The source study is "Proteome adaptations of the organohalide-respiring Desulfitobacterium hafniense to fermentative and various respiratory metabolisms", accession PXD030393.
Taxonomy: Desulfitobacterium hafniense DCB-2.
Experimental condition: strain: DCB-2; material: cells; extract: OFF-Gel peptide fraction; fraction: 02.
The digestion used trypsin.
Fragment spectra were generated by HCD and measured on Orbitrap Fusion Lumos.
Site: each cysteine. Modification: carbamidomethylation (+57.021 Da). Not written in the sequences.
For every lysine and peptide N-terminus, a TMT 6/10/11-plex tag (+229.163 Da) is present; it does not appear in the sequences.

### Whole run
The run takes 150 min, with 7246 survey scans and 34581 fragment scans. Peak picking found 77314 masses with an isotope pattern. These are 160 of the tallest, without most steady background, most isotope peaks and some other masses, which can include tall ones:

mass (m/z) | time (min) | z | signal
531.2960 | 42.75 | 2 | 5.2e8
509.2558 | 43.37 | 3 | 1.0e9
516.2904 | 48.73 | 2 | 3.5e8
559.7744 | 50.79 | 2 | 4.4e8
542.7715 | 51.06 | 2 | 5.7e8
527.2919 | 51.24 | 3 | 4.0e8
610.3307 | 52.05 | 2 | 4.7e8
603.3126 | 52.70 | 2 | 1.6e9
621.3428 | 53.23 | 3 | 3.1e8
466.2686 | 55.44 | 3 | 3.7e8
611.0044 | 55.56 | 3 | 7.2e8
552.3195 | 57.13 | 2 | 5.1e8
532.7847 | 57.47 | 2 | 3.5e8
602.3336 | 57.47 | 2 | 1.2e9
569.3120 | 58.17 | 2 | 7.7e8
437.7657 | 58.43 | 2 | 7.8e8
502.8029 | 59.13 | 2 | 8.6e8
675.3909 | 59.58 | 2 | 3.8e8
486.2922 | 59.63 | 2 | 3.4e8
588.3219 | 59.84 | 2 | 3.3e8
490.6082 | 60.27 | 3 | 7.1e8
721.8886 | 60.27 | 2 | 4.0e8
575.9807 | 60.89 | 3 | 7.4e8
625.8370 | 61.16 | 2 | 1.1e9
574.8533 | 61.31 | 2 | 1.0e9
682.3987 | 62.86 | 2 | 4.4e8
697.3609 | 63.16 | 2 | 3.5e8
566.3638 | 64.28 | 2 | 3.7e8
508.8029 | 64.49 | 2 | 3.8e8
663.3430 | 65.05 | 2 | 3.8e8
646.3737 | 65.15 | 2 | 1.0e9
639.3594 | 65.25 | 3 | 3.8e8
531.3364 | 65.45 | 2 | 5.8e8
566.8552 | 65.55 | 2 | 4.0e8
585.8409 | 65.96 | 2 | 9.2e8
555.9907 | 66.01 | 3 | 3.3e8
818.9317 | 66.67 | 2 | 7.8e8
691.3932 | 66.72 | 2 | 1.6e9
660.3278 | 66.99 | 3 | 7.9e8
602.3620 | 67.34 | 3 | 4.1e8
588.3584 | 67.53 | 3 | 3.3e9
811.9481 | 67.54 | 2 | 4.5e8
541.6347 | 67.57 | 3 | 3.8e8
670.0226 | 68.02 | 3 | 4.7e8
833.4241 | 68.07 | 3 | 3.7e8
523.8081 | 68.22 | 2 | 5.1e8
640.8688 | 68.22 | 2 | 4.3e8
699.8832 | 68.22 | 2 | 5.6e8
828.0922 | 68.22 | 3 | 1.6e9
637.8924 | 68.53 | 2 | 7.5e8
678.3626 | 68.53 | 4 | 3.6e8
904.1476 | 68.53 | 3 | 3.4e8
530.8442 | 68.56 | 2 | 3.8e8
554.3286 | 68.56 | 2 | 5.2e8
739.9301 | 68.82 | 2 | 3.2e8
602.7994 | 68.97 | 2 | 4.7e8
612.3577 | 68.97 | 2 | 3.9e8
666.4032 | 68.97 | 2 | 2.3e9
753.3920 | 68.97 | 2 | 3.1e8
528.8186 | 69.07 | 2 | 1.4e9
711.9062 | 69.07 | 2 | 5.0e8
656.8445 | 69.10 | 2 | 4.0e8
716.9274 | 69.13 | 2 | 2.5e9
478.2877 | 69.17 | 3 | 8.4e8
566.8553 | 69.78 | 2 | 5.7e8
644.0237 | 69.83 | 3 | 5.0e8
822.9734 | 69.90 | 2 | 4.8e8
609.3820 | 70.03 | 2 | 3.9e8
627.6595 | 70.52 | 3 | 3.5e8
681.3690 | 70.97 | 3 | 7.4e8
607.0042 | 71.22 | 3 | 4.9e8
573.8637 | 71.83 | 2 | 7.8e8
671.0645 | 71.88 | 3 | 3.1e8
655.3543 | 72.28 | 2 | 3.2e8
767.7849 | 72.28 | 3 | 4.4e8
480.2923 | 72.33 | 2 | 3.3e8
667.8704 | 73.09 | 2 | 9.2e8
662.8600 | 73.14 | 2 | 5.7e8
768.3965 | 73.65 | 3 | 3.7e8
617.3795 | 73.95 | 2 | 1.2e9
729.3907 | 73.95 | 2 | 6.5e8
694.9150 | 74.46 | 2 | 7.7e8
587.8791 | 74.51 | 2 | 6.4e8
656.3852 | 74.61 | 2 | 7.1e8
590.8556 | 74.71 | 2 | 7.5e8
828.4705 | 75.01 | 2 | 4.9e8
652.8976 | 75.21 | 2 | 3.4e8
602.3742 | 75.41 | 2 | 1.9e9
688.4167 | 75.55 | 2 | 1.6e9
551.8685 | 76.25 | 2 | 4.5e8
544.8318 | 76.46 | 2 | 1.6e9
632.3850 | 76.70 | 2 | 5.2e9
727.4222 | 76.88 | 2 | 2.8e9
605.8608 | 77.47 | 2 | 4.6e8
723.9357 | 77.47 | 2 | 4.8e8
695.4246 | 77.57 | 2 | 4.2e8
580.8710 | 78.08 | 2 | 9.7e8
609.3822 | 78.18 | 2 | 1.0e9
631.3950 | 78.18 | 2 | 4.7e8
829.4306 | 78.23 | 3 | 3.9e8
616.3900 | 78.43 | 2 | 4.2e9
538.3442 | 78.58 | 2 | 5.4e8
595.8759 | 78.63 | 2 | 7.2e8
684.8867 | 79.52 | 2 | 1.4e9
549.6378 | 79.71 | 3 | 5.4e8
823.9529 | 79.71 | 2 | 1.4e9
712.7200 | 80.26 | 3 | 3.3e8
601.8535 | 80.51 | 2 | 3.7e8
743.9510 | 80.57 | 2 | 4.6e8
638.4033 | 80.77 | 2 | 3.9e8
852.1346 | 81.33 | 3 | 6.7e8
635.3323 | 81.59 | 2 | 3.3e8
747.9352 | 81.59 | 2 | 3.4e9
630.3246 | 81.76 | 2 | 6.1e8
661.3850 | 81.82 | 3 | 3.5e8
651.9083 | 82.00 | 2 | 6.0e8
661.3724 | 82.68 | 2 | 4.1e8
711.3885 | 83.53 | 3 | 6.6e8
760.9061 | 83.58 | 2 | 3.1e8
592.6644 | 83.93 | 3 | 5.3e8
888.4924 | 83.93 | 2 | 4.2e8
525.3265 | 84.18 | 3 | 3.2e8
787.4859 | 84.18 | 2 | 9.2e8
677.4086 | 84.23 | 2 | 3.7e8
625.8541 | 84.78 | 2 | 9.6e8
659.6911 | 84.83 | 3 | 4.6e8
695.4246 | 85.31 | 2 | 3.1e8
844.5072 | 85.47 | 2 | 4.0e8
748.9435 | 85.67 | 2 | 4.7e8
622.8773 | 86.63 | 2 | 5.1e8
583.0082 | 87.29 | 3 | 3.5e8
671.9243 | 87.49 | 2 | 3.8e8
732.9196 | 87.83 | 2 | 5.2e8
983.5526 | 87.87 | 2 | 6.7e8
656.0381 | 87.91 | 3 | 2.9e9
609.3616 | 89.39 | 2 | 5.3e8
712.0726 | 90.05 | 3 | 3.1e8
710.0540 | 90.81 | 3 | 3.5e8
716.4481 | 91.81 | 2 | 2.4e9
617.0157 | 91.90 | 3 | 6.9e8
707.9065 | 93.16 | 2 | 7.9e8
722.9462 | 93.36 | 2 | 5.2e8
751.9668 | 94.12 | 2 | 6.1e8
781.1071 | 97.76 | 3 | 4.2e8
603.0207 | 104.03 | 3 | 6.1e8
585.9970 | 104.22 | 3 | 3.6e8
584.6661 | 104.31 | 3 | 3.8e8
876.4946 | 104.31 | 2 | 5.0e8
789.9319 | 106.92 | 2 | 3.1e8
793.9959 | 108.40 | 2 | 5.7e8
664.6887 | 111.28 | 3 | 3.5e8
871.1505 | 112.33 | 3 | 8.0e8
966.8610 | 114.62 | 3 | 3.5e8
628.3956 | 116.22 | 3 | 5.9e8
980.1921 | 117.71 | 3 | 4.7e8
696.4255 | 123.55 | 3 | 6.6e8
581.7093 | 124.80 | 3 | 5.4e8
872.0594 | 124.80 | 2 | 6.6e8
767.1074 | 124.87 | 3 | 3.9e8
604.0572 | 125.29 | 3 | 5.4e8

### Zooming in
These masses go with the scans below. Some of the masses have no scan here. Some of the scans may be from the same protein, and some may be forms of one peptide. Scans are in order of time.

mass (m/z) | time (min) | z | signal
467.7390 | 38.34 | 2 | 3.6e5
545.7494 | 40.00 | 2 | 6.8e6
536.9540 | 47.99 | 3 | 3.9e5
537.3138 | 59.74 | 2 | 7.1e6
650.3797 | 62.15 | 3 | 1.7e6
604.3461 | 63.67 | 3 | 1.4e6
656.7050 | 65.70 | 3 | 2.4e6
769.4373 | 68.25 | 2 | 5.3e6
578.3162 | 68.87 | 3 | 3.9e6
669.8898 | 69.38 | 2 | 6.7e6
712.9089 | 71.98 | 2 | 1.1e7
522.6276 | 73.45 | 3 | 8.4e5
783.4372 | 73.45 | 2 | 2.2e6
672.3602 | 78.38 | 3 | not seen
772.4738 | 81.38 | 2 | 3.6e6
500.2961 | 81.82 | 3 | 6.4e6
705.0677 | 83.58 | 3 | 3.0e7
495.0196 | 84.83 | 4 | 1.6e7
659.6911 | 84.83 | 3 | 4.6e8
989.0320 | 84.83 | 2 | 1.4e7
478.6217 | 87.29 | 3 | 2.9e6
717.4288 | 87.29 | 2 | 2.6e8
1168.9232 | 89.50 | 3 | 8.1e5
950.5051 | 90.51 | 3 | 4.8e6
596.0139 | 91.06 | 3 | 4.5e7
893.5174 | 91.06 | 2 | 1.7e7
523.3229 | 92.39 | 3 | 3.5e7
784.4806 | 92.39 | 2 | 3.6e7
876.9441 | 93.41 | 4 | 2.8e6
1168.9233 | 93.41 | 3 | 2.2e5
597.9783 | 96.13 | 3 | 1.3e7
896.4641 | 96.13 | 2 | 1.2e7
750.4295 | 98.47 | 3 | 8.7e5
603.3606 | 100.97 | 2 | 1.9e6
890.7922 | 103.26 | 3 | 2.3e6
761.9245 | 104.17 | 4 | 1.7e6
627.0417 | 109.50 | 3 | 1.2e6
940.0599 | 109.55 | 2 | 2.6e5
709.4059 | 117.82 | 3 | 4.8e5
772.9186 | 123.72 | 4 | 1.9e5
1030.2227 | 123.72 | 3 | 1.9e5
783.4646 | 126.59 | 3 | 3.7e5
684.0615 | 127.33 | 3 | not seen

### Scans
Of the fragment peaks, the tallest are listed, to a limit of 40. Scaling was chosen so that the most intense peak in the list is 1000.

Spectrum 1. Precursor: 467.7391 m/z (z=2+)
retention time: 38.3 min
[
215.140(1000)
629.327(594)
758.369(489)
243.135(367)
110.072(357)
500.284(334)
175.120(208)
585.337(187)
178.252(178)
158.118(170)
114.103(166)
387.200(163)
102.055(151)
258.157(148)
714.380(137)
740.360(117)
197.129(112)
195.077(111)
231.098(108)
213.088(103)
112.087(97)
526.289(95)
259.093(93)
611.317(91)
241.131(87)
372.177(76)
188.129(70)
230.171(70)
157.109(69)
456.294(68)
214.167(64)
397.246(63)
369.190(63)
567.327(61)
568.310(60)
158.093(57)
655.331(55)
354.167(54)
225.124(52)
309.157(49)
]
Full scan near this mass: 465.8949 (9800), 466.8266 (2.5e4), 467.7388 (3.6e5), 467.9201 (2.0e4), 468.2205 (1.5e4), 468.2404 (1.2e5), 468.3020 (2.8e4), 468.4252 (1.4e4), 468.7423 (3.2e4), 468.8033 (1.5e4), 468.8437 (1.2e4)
Top candidate: no confident match

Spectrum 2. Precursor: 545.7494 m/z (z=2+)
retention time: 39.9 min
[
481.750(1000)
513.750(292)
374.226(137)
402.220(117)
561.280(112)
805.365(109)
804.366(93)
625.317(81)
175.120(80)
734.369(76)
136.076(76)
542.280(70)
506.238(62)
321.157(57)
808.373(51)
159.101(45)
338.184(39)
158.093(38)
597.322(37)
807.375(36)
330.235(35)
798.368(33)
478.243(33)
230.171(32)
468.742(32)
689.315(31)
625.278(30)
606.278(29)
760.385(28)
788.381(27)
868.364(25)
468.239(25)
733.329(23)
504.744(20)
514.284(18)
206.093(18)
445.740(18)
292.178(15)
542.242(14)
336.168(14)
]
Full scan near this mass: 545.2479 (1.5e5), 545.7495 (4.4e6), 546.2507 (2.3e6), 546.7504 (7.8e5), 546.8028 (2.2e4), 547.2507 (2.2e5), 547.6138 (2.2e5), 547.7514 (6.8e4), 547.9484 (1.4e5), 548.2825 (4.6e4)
Top candidate: GDM(ox)GM(ox)YR
ID confidence: firm, 99%
Identified fragments:
136.076,imm(Y)
158.093,y1-17
175.120,y1
230.171,cleaved tag
321.157,y2-17
338.184,y2
374.226,a2
402.220,b2
478.243,y4-64
513.750,precursor-64(2+)
542.242,y4
542.280,b4-64
606.278,b4
625.278,y5-64
689.315,b5-64

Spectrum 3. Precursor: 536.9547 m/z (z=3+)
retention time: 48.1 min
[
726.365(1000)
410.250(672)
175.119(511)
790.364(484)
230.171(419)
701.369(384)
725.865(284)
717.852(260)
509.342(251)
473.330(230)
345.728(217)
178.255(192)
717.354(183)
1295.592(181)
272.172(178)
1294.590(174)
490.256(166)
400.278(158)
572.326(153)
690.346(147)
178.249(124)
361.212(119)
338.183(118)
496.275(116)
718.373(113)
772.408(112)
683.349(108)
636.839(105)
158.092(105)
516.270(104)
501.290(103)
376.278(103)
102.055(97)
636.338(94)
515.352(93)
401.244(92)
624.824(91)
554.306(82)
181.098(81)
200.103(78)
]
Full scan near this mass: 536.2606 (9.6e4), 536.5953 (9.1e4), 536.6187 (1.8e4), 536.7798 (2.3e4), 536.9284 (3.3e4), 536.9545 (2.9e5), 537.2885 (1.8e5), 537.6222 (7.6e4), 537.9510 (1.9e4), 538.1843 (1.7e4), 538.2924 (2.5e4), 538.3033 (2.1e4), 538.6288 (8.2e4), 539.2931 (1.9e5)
Top candidate: MEQGDESAKR
ID confidence: firm, 99%
Identified fragments:
102.055,imm(E)
158.092,y1-17
175.119,y1
230.171,cleaved tag
345.728,y4(2+)
361.212,b1
401.244,y5-18(2+)
410.250,y5(2+)
490.256,b2
496.275,y7(2+)
515.352,y2-17
624.824,y9(2+)
790.364,b5

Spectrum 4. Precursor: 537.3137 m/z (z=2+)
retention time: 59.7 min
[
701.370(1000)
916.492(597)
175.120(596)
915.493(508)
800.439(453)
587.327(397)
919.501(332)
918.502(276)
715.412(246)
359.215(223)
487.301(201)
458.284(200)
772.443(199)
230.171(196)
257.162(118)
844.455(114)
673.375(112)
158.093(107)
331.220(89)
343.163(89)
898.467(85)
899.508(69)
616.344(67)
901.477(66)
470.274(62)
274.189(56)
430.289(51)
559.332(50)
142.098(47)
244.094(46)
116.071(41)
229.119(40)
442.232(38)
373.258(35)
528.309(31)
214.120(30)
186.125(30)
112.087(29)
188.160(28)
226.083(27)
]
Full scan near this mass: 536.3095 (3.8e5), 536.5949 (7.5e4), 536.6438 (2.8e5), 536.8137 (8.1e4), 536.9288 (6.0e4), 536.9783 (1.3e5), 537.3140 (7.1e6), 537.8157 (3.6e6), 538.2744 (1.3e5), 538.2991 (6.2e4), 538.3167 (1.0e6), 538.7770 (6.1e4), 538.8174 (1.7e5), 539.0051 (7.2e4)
Top candidate: EVENVVR
ID confidence: firm, 99%
Identified fragments:
112.087,imm(R-17)
158.093,y1-17
175.120,y1
186.125,internal NV-28
214.120,internal NV
226.083,internal EN-18
229.119,internal VE
230.171,cleaved tag
244.094,internal EN
257.162,y2-17
274.189,y2
331.220,a1
343.163,internal VEN
359.215,b1
373.258,y3
430.289,a2
442.232,internal VENV
458.284,b2
470.274,y4-17
487.301,y4
528.309,precursor-18(2+)
559.332,a3
587.327,b3
616.344,y5
673.375,a4
701.370,b4
715.412,y6
772.443,a5
800.439,b5
899.508,b6

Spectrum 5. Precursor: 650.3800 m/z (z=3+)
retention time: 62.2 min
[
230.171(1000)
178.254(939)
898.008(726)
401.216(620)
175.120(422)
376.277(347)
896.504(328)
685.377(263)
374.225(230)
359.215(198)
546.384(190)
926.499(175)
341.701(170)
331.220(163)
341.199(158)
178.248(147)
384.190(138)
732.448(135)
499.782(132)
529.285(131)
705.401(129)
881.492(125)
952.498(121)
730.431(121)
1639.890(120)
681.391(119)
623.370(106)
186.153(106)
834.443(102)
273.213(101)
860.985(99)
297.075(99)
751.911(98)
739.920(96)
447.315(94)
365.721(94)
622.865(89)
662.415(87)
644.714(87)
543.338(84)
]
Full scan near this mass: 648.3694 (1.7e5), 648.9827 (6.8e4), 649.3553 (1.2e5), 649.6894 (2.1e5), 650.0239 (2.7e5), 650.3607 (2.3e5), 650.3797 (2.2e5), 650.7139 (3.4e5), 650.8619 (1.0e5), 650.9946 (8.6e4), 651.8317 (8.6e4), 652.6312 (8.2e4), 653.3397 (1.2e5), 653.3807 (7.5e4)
Top candidate: ELANTKEEEAK
ID confidence: good, 90%
Identified fragments:
230.171,cleaved tag
331.220,a1
359.215,b1
376.277,y1
447.315,y2
543.338,b3
622.865,b7(2+)
623.370,b7(2+)+i
705.401,y4
751.911,b9(2+)
834.443,y5

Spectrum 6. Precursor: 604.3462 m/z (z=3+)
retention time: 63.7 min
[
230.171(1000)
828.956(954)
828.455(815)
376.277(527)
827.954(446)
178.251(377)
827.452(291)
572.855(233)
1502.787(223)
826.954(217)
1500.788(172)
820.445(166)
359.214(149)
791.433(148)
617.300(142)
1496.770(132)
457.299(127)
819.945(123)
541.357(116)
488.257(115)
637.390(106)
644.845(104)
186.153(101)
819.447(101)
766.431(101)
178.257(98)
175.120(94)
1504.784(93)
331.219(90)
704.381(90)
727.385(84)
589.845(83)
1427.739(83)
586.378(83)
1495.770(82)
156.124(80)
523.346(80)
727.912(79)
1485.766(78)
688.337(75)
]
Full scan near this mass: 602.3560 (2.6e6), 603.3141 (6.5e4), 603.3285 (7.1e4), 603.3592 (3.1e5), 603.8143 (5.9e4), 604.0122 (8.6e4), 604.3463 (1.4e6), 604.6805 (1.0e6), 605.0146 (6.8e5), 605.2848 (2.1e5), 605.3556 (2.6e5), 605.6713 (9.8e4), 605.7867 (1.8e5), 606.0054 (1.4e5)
Top candidate: EEEAKENFK
ID confidence: firm, 99%
Identified fragments:
230.171,cleaved tag
331.219,a1
359.214,b1
376.277,y1
488.257,b2
523.346,y2
617.300,b3
637.390,y3
644.845,b7(2+)
688.337,b4
766.431,y4

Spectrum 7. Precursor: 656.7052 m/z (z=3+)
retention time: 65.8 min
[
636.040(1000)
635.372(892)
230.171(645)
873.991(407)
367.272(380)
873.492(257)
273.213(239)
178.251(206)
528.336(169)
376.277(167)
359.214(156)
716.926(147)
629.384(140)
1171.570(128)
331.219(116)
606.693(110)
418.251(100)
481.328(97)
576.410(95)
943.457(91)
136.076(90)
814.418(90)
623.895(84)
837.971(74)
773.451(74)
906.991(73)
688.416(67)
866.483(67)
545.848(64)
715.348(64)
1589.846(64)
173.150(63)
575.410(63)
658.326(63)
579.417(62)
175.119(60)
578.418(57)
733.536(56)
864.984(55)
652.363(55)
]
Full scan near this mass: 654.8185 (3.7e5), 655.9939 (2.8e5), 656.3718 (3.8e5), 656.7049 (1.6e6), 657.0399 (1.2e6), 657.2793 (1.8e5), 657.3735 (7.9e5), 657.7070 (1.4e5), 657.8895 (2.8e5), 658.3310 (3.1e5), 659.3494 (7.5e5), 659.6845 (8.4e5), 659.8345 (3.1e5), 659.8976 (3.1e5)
Top candidate: ESM(ox)EGVEIDKK
ID confidence: firm, 99%
Identified fragments:
230.171,cleaved tag
331.219,a1
359.214,b1
367.272,y2(2+)
376.277,y1
418.251,a2
481.328,y4(2+)
545.848,y5(2+)
623.895,y7(2+)
635.372,precursor-64(3+)
658.326,b4-64
688.416,y8(2+)
715.348,b5-64
733.536,y2
814.418,b6-64
943.457,b7-64
1171.570,b9-64

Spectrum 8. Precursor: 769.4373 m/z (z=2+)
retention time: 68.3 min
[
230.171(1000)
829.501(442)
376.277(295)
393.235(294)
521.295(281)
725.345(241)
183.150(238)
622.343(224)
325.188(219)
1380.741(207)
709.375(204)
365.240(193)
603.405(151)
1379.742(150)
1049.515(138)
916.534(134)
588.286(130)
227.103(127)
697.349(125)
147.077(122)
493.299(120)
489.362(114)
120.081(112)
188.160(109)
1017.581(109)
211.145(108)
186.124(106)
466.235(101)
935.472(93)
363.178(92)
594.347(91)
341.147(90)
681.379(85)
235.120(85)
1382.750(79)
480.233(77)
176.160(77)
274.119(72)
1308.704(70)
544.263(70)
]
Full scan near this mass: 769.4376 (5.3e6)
Top candidate: YQTSPENLK
ID confidence: firm, 99%
Identified fragments:
227.103,internal PE
230.171,cleaved tag
341.147,internal PEN
365.240,a1
376.277,y1
393.235,b1
489.362,y2
493.299,a2
521.295,b2
594.347,a3
603.405,y3
622.343,b3
681.379,a4
709.375,b4
829.501,y5
916.534,y6
935.472,b6
1017.581,y7
1049.515,b7

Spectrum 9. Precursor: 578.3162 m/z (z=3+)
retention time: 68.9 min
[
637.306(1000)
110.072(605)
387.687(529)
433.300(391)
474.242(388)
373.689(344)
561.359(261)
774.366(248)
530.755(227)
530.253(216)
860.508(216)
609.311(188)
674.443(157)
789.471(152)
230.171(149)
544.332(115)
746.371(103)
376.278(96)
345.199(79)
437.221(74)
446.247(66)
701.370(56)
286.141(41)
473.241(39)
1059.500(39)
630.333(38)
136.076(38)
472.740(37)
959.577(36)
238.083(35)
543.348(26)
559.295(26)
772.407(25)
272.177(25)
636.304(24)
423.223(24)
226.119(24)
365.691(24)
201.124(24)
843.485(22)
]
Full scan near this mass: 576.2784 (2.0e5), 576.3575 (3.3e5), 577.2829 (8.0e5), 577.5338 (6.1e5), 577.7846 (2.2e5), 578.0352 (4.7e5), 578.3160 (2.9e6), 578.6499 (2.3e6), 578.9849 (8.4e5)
Top candidate: DEYHVADLQGK
ID confidence: firm, 99%
Identified fragments:
110.072,imm(H)
136.076,imm(Y)
230.171,cleaved tag
286.141,internal VAD
345.199,b1
376.278,y1
387.687,b4(2+)
433.300,y2
437.221,b5(2+)
446.247,a2
472.740,b6(2+)
473.241,b6(2+)+i
474.242,b2
530.253,b7(2+)
530.755,b7(2+)+i
543.348,y3-18
544.332,y3-17
561.359,y3
609.311,a3
637.306,b3
674.443,y4
746.371,a4
774.366,b4
789.471,y5
843.485,y6-17
860.508,y6
959.577,y7
1059.500,b7

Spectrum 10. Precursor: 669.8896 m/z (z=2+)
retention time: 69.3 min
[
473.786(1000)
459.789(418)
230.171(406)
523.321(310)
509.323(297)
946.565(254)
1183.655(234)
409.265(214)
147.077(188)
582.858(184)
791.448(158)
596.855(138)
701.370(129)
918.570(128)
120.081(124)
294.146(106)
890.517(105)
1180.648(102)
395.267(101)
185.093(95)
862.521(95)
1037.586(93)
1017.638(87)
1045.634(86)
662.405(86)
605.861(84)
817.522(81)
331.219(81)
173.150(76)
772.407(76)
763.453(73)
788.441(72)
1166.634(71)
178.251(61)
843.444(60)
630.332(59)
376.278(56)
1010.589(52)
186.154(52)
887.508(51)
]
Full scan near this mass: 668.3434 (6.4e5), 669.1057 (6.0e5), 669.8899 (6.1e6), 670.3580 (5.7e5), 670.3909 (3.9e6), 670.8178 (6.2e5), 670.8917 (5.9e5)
Top candidate: TKEEVFQ
ID confidence: good, 95%
Identified fragments:
120.081,imm(F)
147.077,y1
230.171,cleaved tag
294.146,y2
331.219,b1
473.786,b4(2+)
523.321,b5(2+)
596.855,b6(2+)
817.522,b3
918.570,a4
946.565,b4
1017.638,a5
1045.634,b5

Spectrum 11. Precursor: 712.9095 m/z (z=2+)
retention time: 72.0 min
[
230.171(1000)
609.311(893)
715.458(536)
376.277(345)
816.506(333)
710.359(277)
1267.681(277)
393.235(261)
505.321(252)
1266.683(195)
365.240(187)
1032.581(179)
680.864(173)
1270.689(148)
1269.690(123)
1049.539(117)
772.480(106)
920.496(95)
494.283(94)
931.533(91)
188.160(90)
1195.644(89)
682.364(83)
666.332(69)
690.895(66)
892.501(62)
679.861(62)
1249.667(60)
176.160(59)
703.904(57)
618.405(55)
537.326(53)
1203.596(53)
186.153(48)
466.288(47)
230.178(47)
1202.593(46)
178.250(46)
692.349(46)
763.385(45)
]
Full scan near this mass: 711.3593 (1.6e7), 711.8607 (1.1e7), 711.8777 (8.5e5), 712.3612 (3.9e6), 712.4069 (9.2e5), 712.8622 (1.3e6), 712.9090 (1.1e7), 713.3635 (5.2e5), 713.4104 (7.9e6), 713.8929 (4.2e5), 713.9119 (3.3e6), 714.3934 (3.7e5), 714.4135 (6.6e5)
Top candidate: YTDTPIEK
ID confidence: firm, 99%
Identified fragments:
230.171,cleaved tag
365.240,a1
376.277,y1
393.235,b1
466.288,a2
494.283,b2
505.321,y2
609.311,b3
618.405,y3
682.364,a4
692.349,b4-18
703.904,precursor-18(2+)
710.359,b4
715.458,y4
816.506,y5
892.501,a6
920.496,b6
931.533,y6
1032.581,y7
1049.539,b7

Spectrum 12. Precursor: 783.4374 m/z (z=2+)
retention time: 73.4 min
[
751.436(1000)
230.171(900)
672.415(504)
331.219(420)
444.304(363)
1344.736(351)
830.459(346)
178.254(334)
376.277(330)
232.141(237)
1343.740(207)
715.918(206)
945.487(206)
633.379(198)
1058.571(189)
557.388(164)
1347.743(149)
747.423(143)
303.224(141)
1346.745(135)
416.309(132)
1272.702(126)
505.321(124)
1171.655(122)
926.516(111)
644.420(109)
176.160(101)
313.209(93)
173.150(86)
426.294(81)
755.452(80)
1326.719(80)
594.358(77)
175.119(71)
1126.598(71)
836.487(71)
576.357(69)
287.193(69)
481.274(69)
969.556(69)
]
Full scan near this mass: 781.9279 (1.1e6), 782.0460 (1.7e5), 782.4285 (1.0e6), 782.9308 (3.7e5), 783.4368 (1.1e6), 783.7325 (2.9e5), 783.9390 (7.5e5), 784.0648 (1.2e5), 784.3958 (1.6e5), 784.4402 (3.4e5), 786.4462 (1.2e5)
Top candidate: TILDM(ox)NGAEK
ID confidence: firm, 99%
Identified fragments:
230.171,cleaved tag
303.224,a1
331.219,b1
376.277,y1
416.309,a2
426.294,b2-18
444.304,b2
505.321,y2
557.388,b3
576.357,y3
633.379,y4
644.420,a4
672.415,b4
747.423,y5
751.436,precursor-64(2+)
755.452,b5-64
830.459,y6-64
926.516,b7-64
945.487,y7-64
1058.571,y8-64
1126.598,b9-64
1171.655,y9-64

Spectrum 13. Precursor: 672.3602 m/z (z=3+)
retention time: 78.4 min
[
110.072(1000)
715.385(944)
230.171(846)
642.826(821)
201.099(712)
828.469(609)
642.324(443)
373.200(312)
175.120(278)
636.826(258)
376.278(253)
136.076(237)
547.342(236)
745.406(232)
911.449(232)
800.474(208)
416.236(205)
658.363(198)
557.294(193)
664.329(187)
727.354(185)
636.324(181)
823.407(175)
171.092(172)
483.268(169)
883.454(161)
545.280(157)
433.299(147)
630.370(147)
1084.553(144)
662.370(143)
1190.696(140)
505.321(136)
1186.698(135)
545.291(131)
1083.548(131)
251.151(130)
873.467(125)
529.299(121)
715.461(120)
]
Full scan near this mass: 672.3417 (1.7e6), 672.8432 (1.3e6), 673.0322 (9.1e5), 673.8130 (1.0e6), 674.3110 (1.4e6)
Top candidate: ADELGIHLQM(ox)DNGK
ID confidence: firm, 99%
Identified fragments:
110.072,imm(H)
230.171,cleaved tag
376.278,y1
416.236,b2
433.299,y2
483.268,b7(2+)
545.280,b3
547.342,y3
630.370,a4
658.363,b4
662.370,y4
715.385,b5
745.406,y5-64
800.474,a6
828.469,b6
873.467,y6-64

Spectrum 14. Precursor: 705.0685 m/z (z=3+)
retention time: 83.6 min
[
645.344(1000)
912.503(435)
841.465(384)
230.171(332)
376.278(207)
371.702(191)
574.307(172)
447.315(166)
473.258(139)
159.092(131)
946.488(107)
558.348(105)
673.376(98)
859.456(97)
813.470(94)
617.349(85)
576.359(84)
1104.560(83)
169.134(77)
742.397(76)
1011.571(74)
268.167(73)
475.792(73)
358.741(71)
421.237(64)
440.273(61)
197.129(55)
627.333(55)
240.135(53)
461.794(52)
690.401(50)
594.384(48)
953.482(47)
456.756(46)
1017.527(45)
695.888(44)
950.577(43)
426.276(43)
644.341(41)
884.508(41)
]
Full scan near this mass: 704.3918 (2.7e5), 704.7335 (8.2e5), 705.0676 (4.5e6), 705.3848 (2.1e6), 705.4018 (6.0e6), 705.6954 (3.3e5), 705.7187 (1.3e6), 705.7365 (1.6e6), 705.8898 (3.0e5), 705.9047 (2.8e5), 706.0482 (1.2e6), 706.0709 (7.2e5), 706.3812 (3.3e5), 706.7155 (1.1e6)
Top candidate: KEYAPLDDEFAK
ID confidence: good, 90%
Identified fragments:
230.171,cleaved tag
358.741,b2(2+)
376.278,y1
440.273,b3(2+)
447.315,y2
475.792,b4(2+)
594.384,y3
695.888,b8(2+)
950.577,b4
953.482,y6

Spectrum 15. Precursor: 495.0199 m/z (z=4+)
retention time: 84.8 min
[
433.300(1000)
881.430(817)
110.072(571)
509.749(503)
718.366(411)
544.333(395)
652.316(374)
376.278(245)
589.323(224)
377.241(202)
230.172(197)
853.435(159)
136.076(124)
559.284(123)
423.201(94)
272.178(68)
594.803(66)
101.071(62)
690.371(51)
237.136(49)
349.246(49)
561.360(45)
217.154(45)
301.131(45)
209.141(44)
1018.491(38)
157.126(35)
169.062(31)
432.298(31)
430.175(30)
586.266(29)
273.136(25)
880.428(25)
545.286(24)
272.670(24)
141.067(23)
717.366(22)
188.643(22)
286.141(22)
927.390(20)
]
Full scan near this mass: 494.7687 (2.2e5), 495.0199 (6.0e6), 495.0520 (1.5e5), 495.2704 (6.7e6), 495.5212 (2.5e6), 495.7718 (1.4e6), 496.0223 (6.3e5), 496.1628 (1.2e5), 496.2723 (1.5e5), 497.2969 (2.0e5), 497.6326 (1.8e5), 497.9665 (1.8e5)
Compared with scan 9, this peptide measures about 244.12 Da heavier. Shared peaks include scan 9's y1, y2 and y3. Moved by the same mass, divided by the ion's charge: that scan's b1 to 589.323 (b3 here), b2 to 718.366 (b4 here), b3 to 881.430 (b5 here), b4 to 1018.491 (b6 here), b4(2+) to 509.749 (b6(2+) here).
Top candidate: FPDEYHVADLQGK
ID confidence: firm, 99%
Identified fragments:
101.071,imm(Q)
110.072,imm(H)
136.076,imm(Y)
188.643,y1(2+)
209.141,internal HV-28
217.154,y2(2+)
230.172,cleaved tag
237.136,internal HV
272.670,y3-17(2+)
273.136,internal YH-28
286.141,internal VAD
301.131,internal YH
349.246,a1
376.278,y1
377.241,b1
423.201,internal HVAD
430.175,internal EYH
433.300,y2
509.749,b6(2+)
544.333,y3-17
559.284,b7(2+)
561.360,y3
589.323,b3
594.803,b8(2+)
652.316,b9(2+)
690.371,a4
718.366,b4
853.435,a5
881.430,b5
1018.491,b6

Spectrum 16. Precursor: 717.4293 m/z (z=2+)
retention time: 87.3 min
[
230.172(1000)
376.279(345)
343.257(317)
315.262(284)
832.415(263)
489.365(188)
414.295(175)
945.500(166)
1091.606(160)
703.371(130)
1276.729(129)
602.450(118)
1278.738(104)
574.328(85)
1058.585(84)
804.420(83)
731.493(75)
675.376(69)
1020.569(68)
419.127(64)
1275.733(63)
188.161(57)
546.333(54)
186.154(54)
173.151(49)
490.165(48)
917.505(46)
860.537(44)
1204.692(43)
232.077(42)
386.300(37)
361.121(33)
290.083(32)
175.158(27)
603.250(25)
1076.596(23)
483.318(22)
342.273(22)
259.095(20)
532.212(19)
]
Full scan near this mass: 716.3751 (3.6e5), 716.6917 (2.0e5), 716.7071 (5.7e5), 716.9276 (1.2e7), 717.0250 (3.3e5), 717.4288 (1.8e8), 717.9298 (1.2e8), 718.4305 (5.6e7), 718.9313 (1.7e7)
Top candidate: IACEELLK
ID confidence: firm, 99%
Identified fragments:
230.172,cleaved tag
232.077,internal AC
259.095,internal EE
290.083,internal CE
315.262,a1
343.257,b1
361.121,internal ACE
376.279,y1
386.300,a2
414.295,b2
419.127,internal CEE
489.365,y2
490.165,internal ACEE
532.212,internal CEEL
546.333,a3
574.328,b3
602.450,y3
675.376,a4
703.371,b4
731.493,y4
804.420,a5
832.415,b5
860.537,y5
917.505,a6
945.500,b6
1020.569,y6
1058.585,b7
1091.606,y7

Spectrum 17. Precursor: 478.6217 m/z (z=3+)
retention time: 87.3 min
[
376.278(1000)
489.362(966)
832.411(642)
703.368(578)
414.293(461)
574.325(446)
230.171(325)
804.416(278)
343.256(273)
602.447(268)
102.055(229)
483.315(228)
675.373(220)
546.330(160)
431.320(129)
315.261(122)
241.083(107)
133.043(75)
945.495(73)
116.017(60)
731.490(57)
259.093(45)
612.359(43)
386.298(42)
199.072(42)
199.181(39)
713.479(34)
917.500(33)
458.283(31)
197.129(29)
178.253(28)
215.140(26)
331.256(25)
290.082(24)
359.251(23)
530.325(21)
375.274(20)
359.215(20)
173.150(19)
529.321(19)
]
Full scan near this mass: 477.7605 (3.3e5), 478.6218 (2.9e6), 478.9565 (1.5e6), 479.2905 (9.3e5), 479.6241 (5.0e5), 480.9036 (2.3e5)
The same neutral mass as scan 16, at another charge and at about the same time. The peaks in common include that scan's b3, b4, b5, b6, y1, y2, y3 and y4.
Top candidate: IACEELLK
ID confidence: firm, 99%
Identified fragments:
102.055,imm(E)
133.043,imm(C(cam))
230.171,cleaved tag
241.083,internal EE-18
259.093,internal EE
290.082,internal CE
315.261,a1
343.256,b1
359.251,y1-17
376.278,y1
386.298,a2
414.293,b2
489.362,y2
546.330,a3
574.325,b3
602.447,y3
675.373,a4
703.368,b4
713.479,y4-18
731.490,y4
804.416,a5
832.411,b5
917.500,a6
945.495,b6

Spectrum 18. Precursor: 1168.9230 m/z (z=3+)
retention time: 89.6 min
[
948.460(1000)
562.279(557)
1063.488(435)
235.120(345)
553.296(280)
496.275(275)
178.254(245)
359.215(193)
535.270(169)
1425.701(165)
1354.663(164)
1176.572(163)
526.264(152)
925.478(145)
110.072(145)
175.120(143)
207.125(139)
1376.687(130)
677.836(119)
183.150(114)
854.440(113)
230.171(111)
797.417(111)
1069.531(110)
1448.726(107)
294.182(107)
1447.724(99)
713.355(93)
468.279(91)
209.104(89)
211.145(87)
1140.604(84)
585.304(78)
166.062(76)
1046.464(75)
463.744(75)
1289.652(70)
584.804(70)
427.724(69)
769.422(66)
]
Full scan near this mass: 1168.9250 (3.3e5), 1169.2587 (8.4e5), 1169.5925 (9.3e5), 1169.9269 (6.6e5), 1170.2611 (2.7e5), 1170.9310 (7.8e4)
Top candidate: EHGPFGASGVGEAPLTSPHASIIN(deam)GITDACGVR
ID confidence: firm, 98%
Identified fragments:
110.072,imm(H)
175.120,y1
183.150,internal PL-28
207.125,internal PH-28
209.104,internal HA
211.145,internal PL
230.171,cleaved tag
235.120,internal PH
359.215,b1
427.724,b6(2+)
468.279,a2
496.275,b2
526.264,b9-18(2+)
535.270,b9(2+)
553.296,b3
562.279,y5
584.804,b10(2+)
585.304,b10(2+)+i
677.836,b12(2+)
713.355,b13(2+)
769.422,a5
797.417,b5
854.440,b6
925.478,b7
948.460,y9
1046.464,y10-17
1063.488,y10
1069.531,b9
1176.572,y11
1289.652,y12
1354.663,b12
1376.687,y13
1425.701,b13
1447.724,y14
1448.726,y14+i

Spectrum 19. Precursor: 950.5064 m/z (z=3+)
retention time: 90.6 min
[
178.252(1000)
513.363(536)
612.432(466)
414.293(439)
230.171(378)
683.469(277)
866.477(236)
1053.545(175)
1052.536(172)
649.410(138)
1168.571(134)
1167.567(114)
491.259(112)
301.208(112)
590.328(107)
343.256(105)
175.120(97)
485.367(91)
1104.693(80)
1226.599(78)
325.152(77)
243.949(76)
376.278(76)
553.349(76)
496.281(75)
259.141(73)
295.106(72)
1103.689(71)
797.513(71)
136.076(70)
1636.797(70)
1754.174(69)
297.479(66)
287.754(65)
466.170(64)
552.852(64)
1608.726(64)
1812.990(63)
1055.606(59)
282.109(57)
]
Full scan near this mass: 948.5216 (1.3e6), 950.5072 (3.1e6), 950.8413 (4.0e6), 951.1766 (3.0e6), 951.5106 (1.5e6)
Top candidate: not identified

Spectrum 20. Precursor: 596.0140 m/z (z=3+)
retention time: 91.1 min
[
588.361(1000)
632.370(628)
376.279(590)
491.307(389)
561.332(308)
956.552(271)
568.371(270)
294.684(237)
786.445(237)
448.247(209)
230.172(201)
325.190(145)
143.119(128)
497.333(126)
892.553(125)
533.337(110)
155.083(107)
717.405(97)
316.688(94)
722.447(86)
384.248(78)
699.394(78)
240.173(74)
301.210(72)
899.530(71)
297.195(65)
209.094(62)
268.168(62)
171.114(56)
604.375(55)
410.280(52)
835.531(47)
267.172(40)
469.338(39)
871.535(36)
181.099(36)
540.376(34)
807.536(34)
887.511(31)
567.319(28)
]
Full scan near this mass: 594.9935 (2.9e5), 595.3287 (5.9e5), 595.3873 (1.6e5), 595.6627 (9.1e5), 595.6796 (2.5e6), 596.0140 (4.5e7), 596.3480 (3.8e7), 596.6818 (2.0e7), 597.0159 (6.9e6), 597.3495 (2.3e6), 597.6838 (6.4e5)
Top candidate: AM(ox)IAPGLGLEPDK
ID confidence: firm, 99%
Identified fragments:
143.119,internal GL-28
155.083,internal PG
171.114,internal GL
230.172,cleaved tag
268.168,internal PGL
294.684,y3(2+)
301.210,b1
325.190,internal PGLG
376.279,y1
384.248,b2-64
448.247,b2
491.307,y2
497.333,b3-64
533.337,a3
561.332,b3
567.319,internal PGLGLE
568.371,b4-64
588.361,y3
604.375,a4
632.370,b4
699.394,y4-18
717.405,y4
722.447,b6-64
786.445,b6
835.531,b7-64
871.535,a7
887.511,y6
892.553,b8-64
899.530,b7
956.552,b8

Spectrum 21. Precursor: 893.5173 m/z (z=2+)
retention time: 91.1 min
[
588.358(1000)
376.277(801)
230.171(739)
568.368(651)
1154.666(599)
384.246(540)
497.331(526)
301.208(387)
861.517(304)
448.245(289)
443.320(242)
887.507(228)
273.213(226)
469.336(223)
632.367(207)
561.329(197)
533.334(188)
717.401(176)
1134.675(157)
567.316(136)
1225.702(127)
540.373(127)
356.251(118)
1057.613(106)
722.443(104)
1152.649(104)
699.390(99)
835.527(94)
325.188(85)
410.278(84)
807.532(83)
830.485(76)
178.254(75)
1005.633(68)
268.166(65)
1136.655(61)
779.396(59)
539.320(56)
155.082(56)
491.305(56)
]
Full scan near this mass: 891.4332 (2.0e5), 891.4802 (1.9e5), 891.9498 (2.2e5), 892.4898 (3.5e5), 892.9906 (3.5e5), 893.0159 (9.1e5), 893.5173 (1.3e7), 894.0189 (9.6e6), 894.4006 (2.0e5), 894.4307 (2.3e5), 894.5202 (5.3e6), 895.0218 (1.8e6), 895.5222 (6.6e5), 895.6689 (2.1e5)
Same neutral mass as scan 20, in a different charge state and at about the same time. Recurring here: scan 20's b2, b3, b4, y1, y2, y3, y4 and y6.
Top candidate: AM(ox)IAPGLGLEPDK
ID confidence: firm, 99%
Identified fragments:
155.082,internal PG
230.171,cleaved tag
268.166,internal PGL
273.213,a1
301.208,b1
325.188,internal PGLG
376.277,y1
384.246,b2-64
448.245,b2
491.305,y2
497.331,b3-64
533.334,a3
561.329,b3
567.316,internal PGLGLE
568.368,b4-64
588.358,y3
632.367,b4
699.390,y4-18
717.401,y4
722.443,b6-64
830.485,y5
835.527,b7-64
861.517,precursor-64(2+)
887.507,y6
1005.633,b9-64
1057.613,y8
1134.675,b10-64
1136.655,y9-18
1154.666,y9
1225.702,y10

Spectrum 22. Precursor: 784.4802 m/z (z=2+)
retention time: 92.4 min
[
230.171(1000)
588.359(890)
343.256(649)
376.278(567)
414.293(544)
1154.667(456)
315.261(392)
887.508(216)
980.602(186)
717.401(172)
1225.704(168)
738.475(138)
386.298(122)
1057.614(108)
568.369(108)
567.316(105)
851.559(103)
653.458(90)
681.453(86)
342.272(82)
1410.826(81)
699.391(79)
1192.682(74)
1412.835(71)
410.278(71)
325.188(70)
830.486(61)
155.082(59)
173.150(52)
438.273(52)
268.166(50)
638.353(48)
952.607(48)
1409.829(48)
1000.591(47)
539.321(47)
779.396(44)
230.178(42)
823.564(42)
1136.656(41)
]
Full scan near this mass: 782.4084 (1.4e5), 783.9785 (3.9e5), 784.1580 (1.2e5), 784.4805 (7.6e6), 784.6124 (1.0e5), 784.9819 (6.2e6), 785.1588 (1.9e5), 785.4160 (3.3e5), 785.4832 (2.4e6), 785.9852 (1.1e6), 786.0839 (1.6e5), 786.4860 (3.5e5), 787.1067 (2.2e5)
Compared with scan 21, the neutral mass is about 218.07 Da lighter. The peaks in common include that scan's y1, y3, y4, y5, y6, y8, y9 and y10. Moved by the same mass: that scan's b3 to 343.256 (b1 here), b4 to 414.293 (b2 here).
Top candidate: IAPGLGLEPDK
ID confidence: firm, 99%
Identified fragments:
155.082,internal PG
230.171,cleaved tag
268.166,internal PGL
315.261,a1
325.188,internal PGLG
343.256,b1
376.278,y1
386.298,a2
414.293,b2
438.273,internal PGLGL
567.316,internal PGLGLE
568.369,b4
588.359,y3
653.458,a5
681.453,b5
699.391,y4-18
717.401,y4
738.475,b6
823.564,a7
830.486,y5
851.559,b7
887.508,y6
952.607,a8
980.602,b8
1000.591,y7
1057.614,y8
1136.656,y9-18
1154.667,y9
1192.682,b10
1225.704,y10

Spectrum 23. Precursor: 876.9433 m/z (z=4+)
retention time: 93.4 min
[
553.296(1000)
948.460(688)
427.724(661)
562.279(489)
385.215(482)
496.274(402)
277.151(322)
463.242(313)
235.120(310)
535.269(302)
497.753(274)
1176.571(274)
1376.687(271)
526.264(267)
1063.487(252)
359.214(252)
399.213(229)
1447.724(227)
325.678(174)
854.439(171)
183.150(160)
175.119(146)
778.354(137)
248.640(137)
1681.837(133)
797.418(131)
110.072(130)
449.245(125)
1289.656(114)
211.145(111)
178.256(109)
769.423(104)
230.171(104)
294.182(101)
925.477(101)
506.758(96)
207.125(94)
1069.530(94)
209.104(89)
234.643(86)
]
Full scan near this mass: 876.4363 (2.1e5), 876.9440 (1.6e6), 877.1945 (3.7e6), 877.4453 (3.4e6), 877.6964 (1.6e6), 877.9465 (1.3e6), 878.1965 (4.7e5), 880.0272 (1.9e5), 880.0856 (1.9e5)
The same neutral mass as scan 18, in a different charge state, but 4 min later. Shared peaks include scan 18's y1, y5, y9, y10, y11, y12, y13 and y14.
Top candidate: EHGPFGASGVGEAPLTSPHASIIN(deam)GITDACGVR
ID confidence: firm, 99%
Identified fragments:
110.072,imm(H)
175.119,y1
183.150,internal PL-28
207.125,internal PH-28
209.104,internal HA
211.145,internal PL
230.171,cleaved tag
235.120,internal PH
248.640,b2(2+)
277.151,b3(2+)
325.678,b4(2+)
359.214,b1
399.213,b5(2+)
427.724,b6(2+)
463.242,b7(2+)
496.274,b2
497.753,b8-18(2+)
506.758,b8(2+)
526.264,b9-18(2+)
535.269,b9(2+)
553.296,b3
562.279,y5
769.423,a5
778.354,y7
797.418,b5
854.439,b6
925.477,b7
948.460,y9
1063.487,y10
1069.530,b9
1176.571,y11
1289.656,y12
1376.687,y13
1447.724,y14
1681.837,y16

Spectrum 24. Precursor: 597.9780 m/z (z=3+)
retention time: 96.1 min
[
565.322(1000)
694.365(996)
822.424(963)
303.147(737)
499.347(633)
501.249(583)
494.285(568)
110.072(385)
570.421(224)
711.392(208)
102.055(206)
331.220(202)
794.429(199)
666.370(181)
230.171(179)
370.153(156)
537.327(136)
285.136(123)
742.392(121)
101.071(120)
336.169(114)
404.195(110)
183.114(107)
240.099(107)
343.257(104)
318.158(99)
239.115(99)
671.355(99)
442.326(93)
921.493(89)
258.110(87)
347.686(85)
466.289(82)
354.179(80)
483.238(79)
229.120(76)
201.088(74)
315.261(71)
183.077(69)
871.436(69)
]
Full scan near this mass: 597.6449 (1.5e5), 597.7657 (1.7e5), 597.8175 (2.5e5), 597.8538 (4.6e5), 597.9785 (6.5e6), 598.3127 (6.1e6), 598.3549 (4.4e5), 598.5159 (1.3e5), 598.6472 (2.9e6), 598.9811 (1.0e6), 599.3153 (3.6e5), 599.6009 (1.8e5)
Top candidate: TYAEQVEAGLPTHF
ID confidence: firm, 99%
Identified fragments:
101.071,imm(Q)
102.055,imm(E)
110.072,imm(H)
183.077,internal AE-18
201.088,internal AE
229.120,internal VE
230.171,cleaved tag
239.115,internal TH
240.099,internal EQ-18
258.110,internal EQ
285.136,y2-18
303.147,y2
318.158,internal PTH-18
331.220,b1
336.169,internal PTH
404.195,y3
466.289,a2
483.238,y4-18
494.285,b2
501.249,y4
537.327,a3
565.322,b3
666.370,a4
671.355,y6
694.365,b4
742.392,y7
794.429,a5
822.424,b5
871.436,y8
921.493,b6

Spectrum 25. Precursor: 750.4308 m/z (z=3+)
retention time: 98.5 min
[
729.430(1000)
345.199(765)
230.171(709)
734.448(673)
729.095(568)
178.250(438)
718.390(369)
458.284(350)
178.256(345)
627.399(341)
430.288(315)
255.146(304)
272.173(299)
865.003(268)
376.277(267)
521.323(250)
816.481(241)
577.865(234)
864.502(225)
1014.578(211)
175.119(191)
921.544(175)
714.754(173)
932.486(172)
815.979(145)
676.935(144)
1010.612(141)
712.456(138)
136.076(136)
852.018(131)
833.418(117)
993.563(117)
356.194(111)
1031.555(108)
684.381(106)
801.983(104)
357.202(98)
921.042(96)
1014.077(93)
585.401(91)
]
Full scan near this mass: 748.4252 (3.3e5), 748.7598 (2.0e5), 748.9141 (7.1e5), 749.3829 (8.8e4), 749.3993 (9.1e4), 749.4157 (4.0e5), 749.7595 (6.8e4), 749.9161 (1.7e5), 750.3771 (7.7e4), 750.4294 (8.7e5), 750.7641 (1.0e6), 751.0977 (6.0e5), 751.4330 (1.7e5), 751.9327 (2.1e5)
Top candidate: DIPEKLVVDYVM(ox)TPR
ID confidence: firm, 99%
Identified fragments:
136.076,imm(Y)
175.119,y1
230.171,cleaved tag
255.146,y2-17
272.173,y2
345.199,b1
356.194,y3-17
430.288,a2
458.284,b2
521.323,b5(2+)
577.865,b6(2+)
627.399,b7(2+)
676.935,b8(2+)
684.381,b4
718.390,y6-64
729.095,precursor-64(3+)
729.430,precursor-64(3+)+i
734.448,b9(2+)
815.979,b10(2+)
816.481,b10(2+)+i
833.418,y7-64
932.486,y8-64
1031.555,y9-64

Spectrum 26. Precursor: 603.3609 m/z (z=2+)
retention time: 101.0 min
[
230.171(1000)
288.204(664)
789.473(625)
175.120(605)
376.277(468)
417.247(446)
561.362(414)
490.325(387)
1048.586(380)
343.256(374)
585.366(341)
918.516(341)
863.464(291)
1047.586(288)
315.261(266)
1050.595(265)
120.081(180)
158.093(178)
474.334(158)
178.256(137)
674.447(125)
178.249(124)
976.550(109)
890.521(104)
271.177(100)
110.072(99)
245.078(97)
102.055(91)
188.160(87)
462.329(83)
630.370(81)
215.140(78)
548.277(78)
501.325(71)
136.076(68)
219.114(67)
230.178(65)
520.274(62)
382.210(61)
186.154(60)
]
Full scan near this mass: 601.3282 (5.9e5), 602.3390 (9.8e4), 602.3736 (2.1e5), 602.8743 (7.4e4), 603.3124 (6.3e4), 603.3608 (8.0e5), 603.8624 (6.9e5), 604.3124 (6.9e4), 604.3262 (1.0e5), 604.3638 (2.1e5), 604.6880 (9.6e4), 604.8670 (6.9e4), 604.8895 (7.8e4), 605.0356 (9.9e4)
Top candidate: LFAIDEIR
ID confidence: firm, 99%
Identified fragments:
102.055,imm(E)
120.081,imm(F)
158.093,y1-17
175.120,y1
219.114,internal FA
230.171,cleaved tag
245.078,internal DE
271.177,y2-17
288.204,y2
315.261,a1
343.256,b1
417.247,y3
462.329,a2
490.325,b2
561.362,b3
674.447,b4
789.473,b5
863.464,y7
890.521,a6
918.516,b6

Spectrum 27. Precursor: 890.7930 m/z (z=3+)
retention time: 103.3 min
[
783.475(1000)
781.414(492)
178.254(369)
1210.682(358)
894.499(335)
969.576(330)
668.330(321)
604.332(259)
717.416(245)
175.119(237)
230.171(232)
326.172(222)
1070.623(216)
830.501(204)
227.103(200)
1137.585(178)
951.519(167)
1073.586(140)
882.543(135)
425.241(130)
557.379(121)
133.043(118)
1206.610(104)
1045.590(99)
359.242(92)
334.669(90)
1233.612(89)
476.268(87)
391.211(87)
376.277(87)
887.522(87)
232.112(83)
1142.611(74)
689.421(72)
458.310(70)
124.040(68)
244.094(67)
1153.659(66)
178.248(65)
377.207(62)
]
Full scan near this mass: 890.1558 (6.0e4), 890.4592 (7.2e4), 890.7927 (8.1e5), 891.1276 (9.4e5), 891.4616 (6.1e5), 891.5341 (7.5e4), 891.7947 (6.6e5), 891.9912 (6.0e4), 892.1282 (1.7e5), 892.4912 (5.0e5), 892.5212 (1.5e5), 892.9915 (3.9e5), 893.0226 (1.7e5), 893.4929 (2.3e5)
Top candidate: M(ox)YQILGGECVGM(ox)TSVPEVVLAR
ID confidence: firm, 99%
Identified fragments:
133.043,imm(C(cam))
175.119,y1
227.103,internal PE
230.171,cleaved tag
244.094,internal GGE
326.172,internal VPE
359.242,y3
377.207,b1
425.241,internal VPEV
458.310,y4
557.379,y5
604.332,b3-64
668.330,b3
717.416,b4-64
781.414,b4
783.475,y7
830.501,b5-64
882.543,y8
887.522,b6-64
894.499,b5
951.519,b6
969.576,y9
1070.623,y10
1073.586,b8-64
1137.585,b8
1153.659,y11-64
1210.682,y12-64
1233.612,b9-64

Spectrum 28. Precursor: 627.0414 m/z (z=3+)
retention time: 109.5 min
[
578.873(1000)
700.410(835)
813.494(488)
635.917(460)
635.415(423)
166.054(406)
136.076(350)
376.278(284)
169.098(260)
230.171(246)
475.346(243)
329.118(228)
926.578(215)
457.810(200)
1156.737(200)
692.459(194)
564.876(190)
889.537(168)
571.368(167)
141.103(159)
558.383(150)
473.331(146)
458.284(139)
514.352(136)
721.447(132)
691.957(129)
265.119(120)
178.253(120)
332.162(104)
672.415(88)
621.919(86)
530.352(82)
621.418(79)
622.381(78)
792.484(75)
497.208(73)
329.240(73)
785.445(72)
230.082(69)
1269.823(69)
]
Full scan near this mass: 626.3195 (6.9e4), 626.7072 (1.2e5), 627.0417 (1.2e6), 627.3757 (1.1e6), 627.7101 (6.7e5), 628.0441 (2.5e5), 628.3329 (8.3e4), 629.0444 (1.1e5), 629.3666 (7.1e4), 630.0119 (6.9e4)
Top candidate: VKVELEILPAYM(ox)
ID confidence: firm, 99%
Identified fragments:
136.076,imm(Y)
166.054,y1
230.171,cleaved tag
265.119,y2-64
329.118,y2
329.240,b1
332.162,internal PAY
457.810,b4(2+)
497.208,y4
514.352,b5(2+)
578.873,b6(2+)
635.415,b7(2+)
635.917,b7(2+)+i
691.957,b8(2+)
692.459,b8(2+)+i
1156.737,b6
1269.823,b7

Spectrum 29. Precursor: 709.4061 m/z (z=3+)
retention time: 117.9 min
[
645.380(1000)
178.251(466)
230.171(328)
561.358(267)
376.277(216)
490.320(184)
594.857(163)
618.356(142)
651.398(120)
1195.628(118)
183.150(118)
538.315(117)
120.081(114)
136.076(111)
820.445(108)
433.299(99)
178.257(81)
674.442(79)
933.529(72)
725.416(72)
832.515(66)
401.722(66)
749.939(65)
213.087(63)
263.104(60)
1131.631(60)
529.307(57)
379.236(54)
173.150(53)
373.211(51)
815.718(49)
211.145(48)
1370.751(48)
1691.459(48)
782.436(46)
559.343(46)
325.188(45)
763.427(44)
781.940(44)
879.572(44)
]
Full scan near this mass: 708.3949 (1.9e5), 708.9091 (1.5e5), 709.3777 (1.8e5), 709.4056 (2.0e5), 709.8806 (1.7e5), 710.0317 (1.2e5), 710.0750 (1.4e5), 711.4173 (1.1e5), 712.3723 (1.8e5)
Top candidate: VLGM(diox)TGIFDVGTLANK
ID confidence: good, 85%
Identified fragments:
120.081,imm(F)
230.171,cleaved tag
263.104,internal FD
376.277,y1
490.320,y2
561.358,y3
674.442,y4
763.427,b5
820.445,b6
832.515,y6
933.529,b7
1195.628,b9

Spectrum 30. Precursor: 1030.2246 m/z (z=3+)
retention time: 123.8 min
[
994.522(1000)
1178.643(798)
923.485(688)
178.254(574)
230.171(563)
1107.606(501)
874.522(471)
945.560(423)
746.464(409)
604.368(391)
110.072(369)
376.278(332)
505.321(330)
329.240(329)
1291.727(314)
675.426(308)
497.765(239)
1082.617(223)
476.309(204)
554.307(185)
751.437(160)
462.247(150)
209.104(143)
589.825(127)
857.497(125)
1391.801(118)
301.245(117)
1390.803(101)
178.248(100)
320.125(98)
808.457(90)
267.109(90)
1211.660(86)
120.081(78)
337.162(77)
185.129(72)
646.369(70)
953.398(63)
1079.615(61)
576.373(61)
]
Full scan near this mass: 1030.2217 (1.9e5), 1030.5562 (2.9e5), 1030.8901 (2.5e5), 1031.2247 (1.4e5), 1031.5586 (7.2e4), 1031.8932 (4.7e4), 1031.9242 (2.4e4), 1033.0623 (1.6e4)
Top candidate: VFQFGDAIAIVAADTEEHAQAAVEK
ID confidence: firm, 99%
Identified fragments:
110.072,imm(H)
120.081,imm(F)
185.129,internal AI
209.104,internal HA
230.171,cleaved tag
267.109,internal EH
301.245,a1
320.125,internal FGD
329.240,b1
337.162,internal HAQ
376.278,y1
476.309,b2
505.321,y2
576.373,a3
604.368,b3
675.426,y4
746.464,y5
751.437,b4
808.457,b5
857.497,y6-17
874.522,y6
923.485,b6
945.560,y7
994.522,b7
1079.615,a8
1082.617,y8
1107.606,b8
1178.643,b9
1211.660,y9
1291.727,b10
1390.803,b11
1391.801,b11+i

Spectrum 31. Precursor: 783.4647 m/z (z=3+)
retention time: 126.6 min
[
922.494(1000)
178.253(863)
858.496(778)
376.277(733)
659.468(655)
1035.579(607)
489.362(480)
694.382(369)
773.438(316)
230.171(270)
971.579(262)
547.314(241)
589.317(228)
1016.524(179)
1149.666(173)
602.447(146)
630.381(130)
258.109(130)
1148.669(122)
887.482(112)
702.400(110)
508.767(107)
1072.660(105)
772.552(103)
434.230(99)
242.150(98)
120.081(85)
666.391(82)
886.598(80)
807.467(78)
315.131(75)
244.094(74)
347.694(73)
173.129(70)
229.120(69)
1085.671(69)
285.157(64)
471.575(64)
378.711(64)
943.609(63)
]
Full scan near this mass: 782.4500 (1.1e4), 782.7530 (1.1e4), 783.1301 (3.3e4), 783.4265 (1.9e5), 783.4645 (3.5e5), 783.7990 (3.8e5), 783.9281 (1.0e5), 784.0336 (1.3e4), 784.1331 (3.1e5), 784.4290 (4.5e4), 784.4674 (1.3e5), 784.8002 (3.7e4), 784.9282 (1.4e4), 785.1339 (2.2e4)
Top candidate: GM(ox)LFLDLIQEGNLGLIK
ID confidence: firm, 99%
Identified fragments:
120.081,imm(F)
229.120,internal LD
230.171,cleaved tag
242.150,internal IQ
258.109,internal QE
285.157,internal GNL
315.131,internal QEG
376.277,y1
434.230,b2
489.362,y2
547.314,b3
602.447,y3
630.381,b4-64
659.468,y4
666.391,a4
694.382,b4
772.552,y5
807.467,b5
858.496,b6-64
886.598,y6
922.494,b6
971.579,b7-64
1035.579,b7
1072.660,y8
1148.669,b8
1149.666,b8+i

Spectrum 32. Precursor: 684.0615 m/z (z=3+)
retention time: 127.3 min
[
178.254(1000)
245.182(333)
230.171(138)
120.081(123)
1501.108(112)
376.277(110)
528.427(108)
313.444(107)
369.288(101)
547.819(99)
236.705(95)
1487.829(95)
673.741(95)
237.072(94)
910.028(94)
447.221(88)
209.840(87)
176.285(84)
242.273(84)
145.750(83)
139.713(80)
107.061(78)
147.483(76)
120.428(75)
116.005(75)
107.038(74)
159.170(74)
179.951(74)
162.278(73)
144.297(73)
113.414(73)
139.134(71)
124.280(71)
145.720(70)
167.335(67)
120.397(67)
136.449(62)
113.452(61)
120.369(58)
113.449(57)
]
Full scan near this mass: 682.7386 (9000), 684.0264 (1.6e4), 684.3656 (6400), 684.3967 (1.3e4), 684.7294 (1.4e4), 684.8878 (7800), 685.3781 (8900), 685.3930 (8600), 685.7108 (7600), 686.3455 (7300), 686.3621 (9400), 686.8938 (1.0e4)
Top candidate: unidentified

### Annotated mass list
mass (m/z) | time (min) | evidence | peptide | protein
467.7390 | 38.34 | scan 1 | not assigned | -
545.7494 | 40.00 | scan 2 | GDM(ox)GM(ox)YR | tig1
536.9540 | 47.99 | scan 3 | MEQGDESAKR | sigA
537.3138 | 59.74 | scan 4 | EVENVVR | Cell divisionFtsK/SpoIIIE (B8G093)
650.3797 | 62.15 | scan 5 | ELANTKEEEAK | TRAP dicarboxylate transporter, DctP subunit (B8FXN3)
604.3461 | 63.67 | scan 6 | EEEAKENFK | TRAP dicarboxylate transporter, DctP subunit (B8FXN3)
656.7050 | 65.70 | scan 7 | ESM(ox)EGVEIDKK | histidine kinase (B8FRJ4)
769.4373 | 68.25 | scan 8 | YQTSPENLK | tig1
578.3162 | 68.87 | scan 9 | DEYHVADLQGK | tig1
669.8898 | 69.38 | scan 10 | TKEEVFQ | TRAP dicarboxylate transporter, DctP subunit (B8FXN3)
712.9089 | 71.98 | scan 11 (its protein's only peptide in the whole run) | YTDTPIEK | Nitroreductase (B8G126) (rests on one peptide)
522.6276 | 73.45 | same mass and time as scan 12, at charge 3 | TILDM(ox)NGAEK | Cell divisionFtsK/SpoIIIE (B8G093)
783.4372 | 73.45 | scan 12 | TILDM(ox)NGAEK | Cell divisionFtsK/SpoIIIE (B8G093)
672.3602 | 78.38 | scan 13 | ADELGIHLQM(ox)DNGK | histidine kinase (B8FRJ4)
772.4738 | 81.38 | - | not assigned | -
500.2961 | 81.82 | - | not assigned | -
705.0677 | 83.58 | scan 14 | KEYAPLDDEFAK | tig1
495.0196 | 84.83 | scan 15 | FPDEYHVADLQGK | tig1
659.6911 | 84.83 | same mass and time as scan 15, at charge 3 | FPDEYHVADLQGK | tig1
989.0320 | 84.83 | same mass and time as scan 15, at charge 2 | FPDEYHVADLQGK | tig1
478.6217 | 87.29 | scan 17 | IACEELLK | Aldehyde oxidase and xanthine dehydrogenase molybdopterin binding (B8G1B6)
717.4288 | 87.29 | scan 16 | IACEELLK | Aldehyde oxidase and xanthine dehydrogenase molybdopterin binding (B8G1B6)
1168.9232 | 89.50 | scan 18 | EHGPFGASGVGEAPLTSPHASIIN(deam)GITDACGVR | Aldehyde oxidase and xanthine dehydrogenase molybdopterin binding (B8G1B6)
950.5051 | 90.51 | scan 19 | not assigned | -
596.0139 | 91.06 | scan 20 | AM(ox)IAPGLGLEPDK | Aldehyde oxidase and xanthine dehydrogenase molybdopterin binding (B8G1B6)
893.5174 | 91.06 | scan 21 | AM(ox)IAPGLGLEPDK | Aldehyde oxidase and xanthine dehydrogenase molybdopterin binding (B8G1B6)
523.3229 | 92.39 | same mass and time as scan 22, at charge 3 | IAPGLGLEPDK | Aldehyde oxidase and xanthine dehydrogenase molybdopterin binding (B8G1B6)
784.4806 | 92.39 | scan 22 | IAPGLGLEPDK | Aldehyde oxidase and xanthine dehydrogenase molybdopterin binding (B8G1B6)
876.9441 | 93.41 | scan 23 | EHGPFGASGVGEAPLTSPHASIIN(deam)GITDACGVR | Aldehyde oxidase and xanthine dehydrogenase molybdopterin binding (B8G1B6)
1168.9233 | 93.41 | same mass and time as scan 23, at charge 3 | EHGPFGASGVGEAPLTSPHASIIN(deam)GITDACGVR | Aldehyde oxidase and xanthine dehydrogenase molybdopterin binding (B8G1B6)
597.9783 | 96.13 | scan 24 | TYAEQVEAGLPTHF | Aldehyde oxidase and xanthine dehydrogenase molybdopterin binding (B8G1B6)
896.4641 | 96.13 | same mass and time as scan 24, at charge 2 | TYAEQVEAGLPTHF | Aldehyde oxidase and xanthine dehydrogenase molybdopterin binding (B8G1B6)
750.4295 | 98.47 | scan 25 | DIPEKLVVDYVM(ox)TPR | Aldehyde oxidase and xanthine dehydrogenase molybdopterin binding (B8G1B6)
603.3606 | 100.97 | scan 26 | LFAIDEIR | histidine kinase (B8FRJ4)
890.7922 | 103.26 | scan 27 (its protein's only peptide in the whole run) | M(ox)YQILGGECVGM(ox)TSVPEVVLAR | Probable 6-oxopurine nucleoside phosphorylase (B8FRM2) (rests on one peptide)
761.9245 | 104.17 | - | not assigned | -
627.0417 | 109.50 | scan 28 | VKVELEILPAYM(ox) | Aldehyde oxidase and xanthine dehydrogenase molybdopterin binding (B8G1B6)
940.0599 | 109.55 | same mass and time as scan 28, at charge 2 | VKVELEILPAYM(ox) | Aldehyde oxidase and xanthine dehydrogenase molybdopterin binding (B8G1B6)
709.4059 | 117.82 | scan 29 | VLGM(diox)TGIFDVGTLANK | Aldehyde oxidase and xanthine dehydrogenase molybdopterin binding (B8G1B6)
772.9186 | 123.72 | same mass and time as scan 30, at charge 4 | VFQFGDAIAIVAADTEEHAQAAVEK | Aldehyde oxidase and xanthine dehydrogenase molybdopterin binding (B8G1B6)
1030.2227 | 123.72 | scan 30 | VFQFGDAIAIVAADTEEHAQAAVEK | Aldehyde oxidase and xanthine dehydrogenase molybdopterin binding (B8G1B6)
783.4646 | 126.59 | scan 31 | GM(ox)LFLDLIQEGNLGLIK | sigA
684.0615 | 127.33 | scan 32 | not assigned | -

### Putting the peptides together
- Scans 2, 8, 9, 14 and 15: 5 peptides of Trigger factor 1 (tig1, Q24SJ8). These scans cover residues 219-231, 245-256, 389-397 and 404-410 of its 426 residues.
- Scans 3 and 31: 2 peptides of RNA polymerase sigma factor SigA (sigA, B8FTY1). These scans cover residues 128-137 and 158-174 of its 372 residues.
- Scans 4 and 12: 2 peptides of Cell divisionFtsK/SpoIIIE (Dhaf_3131, B8G093). These scans cover residues 631-640 and 669-675 of its 779 residues.
- Scans 5, 6 and 10: 3 peptides of TRAP dicarboxylate transporter, DctP subunit (Dhaf_4633, B8FXN3). These scans cover residues 285-299 and 348-354 of its 354 residues.
- Scans 7, 13 and 26: 3 peptides of histidine kinase (Dhaf_3738, B8FRJ4). These scans cover residues 70-77, 330-340 and 473-486 of its 601 residues.
- Scans 16, 17, 18, 20, 21, 22, 23, 24, 25, 28, 29 and 30: 9 peptides of Aldehyde oxidase and xanthine dehydrogenase molybdopterin binding (Dhaf_3146, B8G1B6). These scans cover residues 275-311, 398-410, 710-717, 728-741, 787-802 and 844-891 of its 910 residues.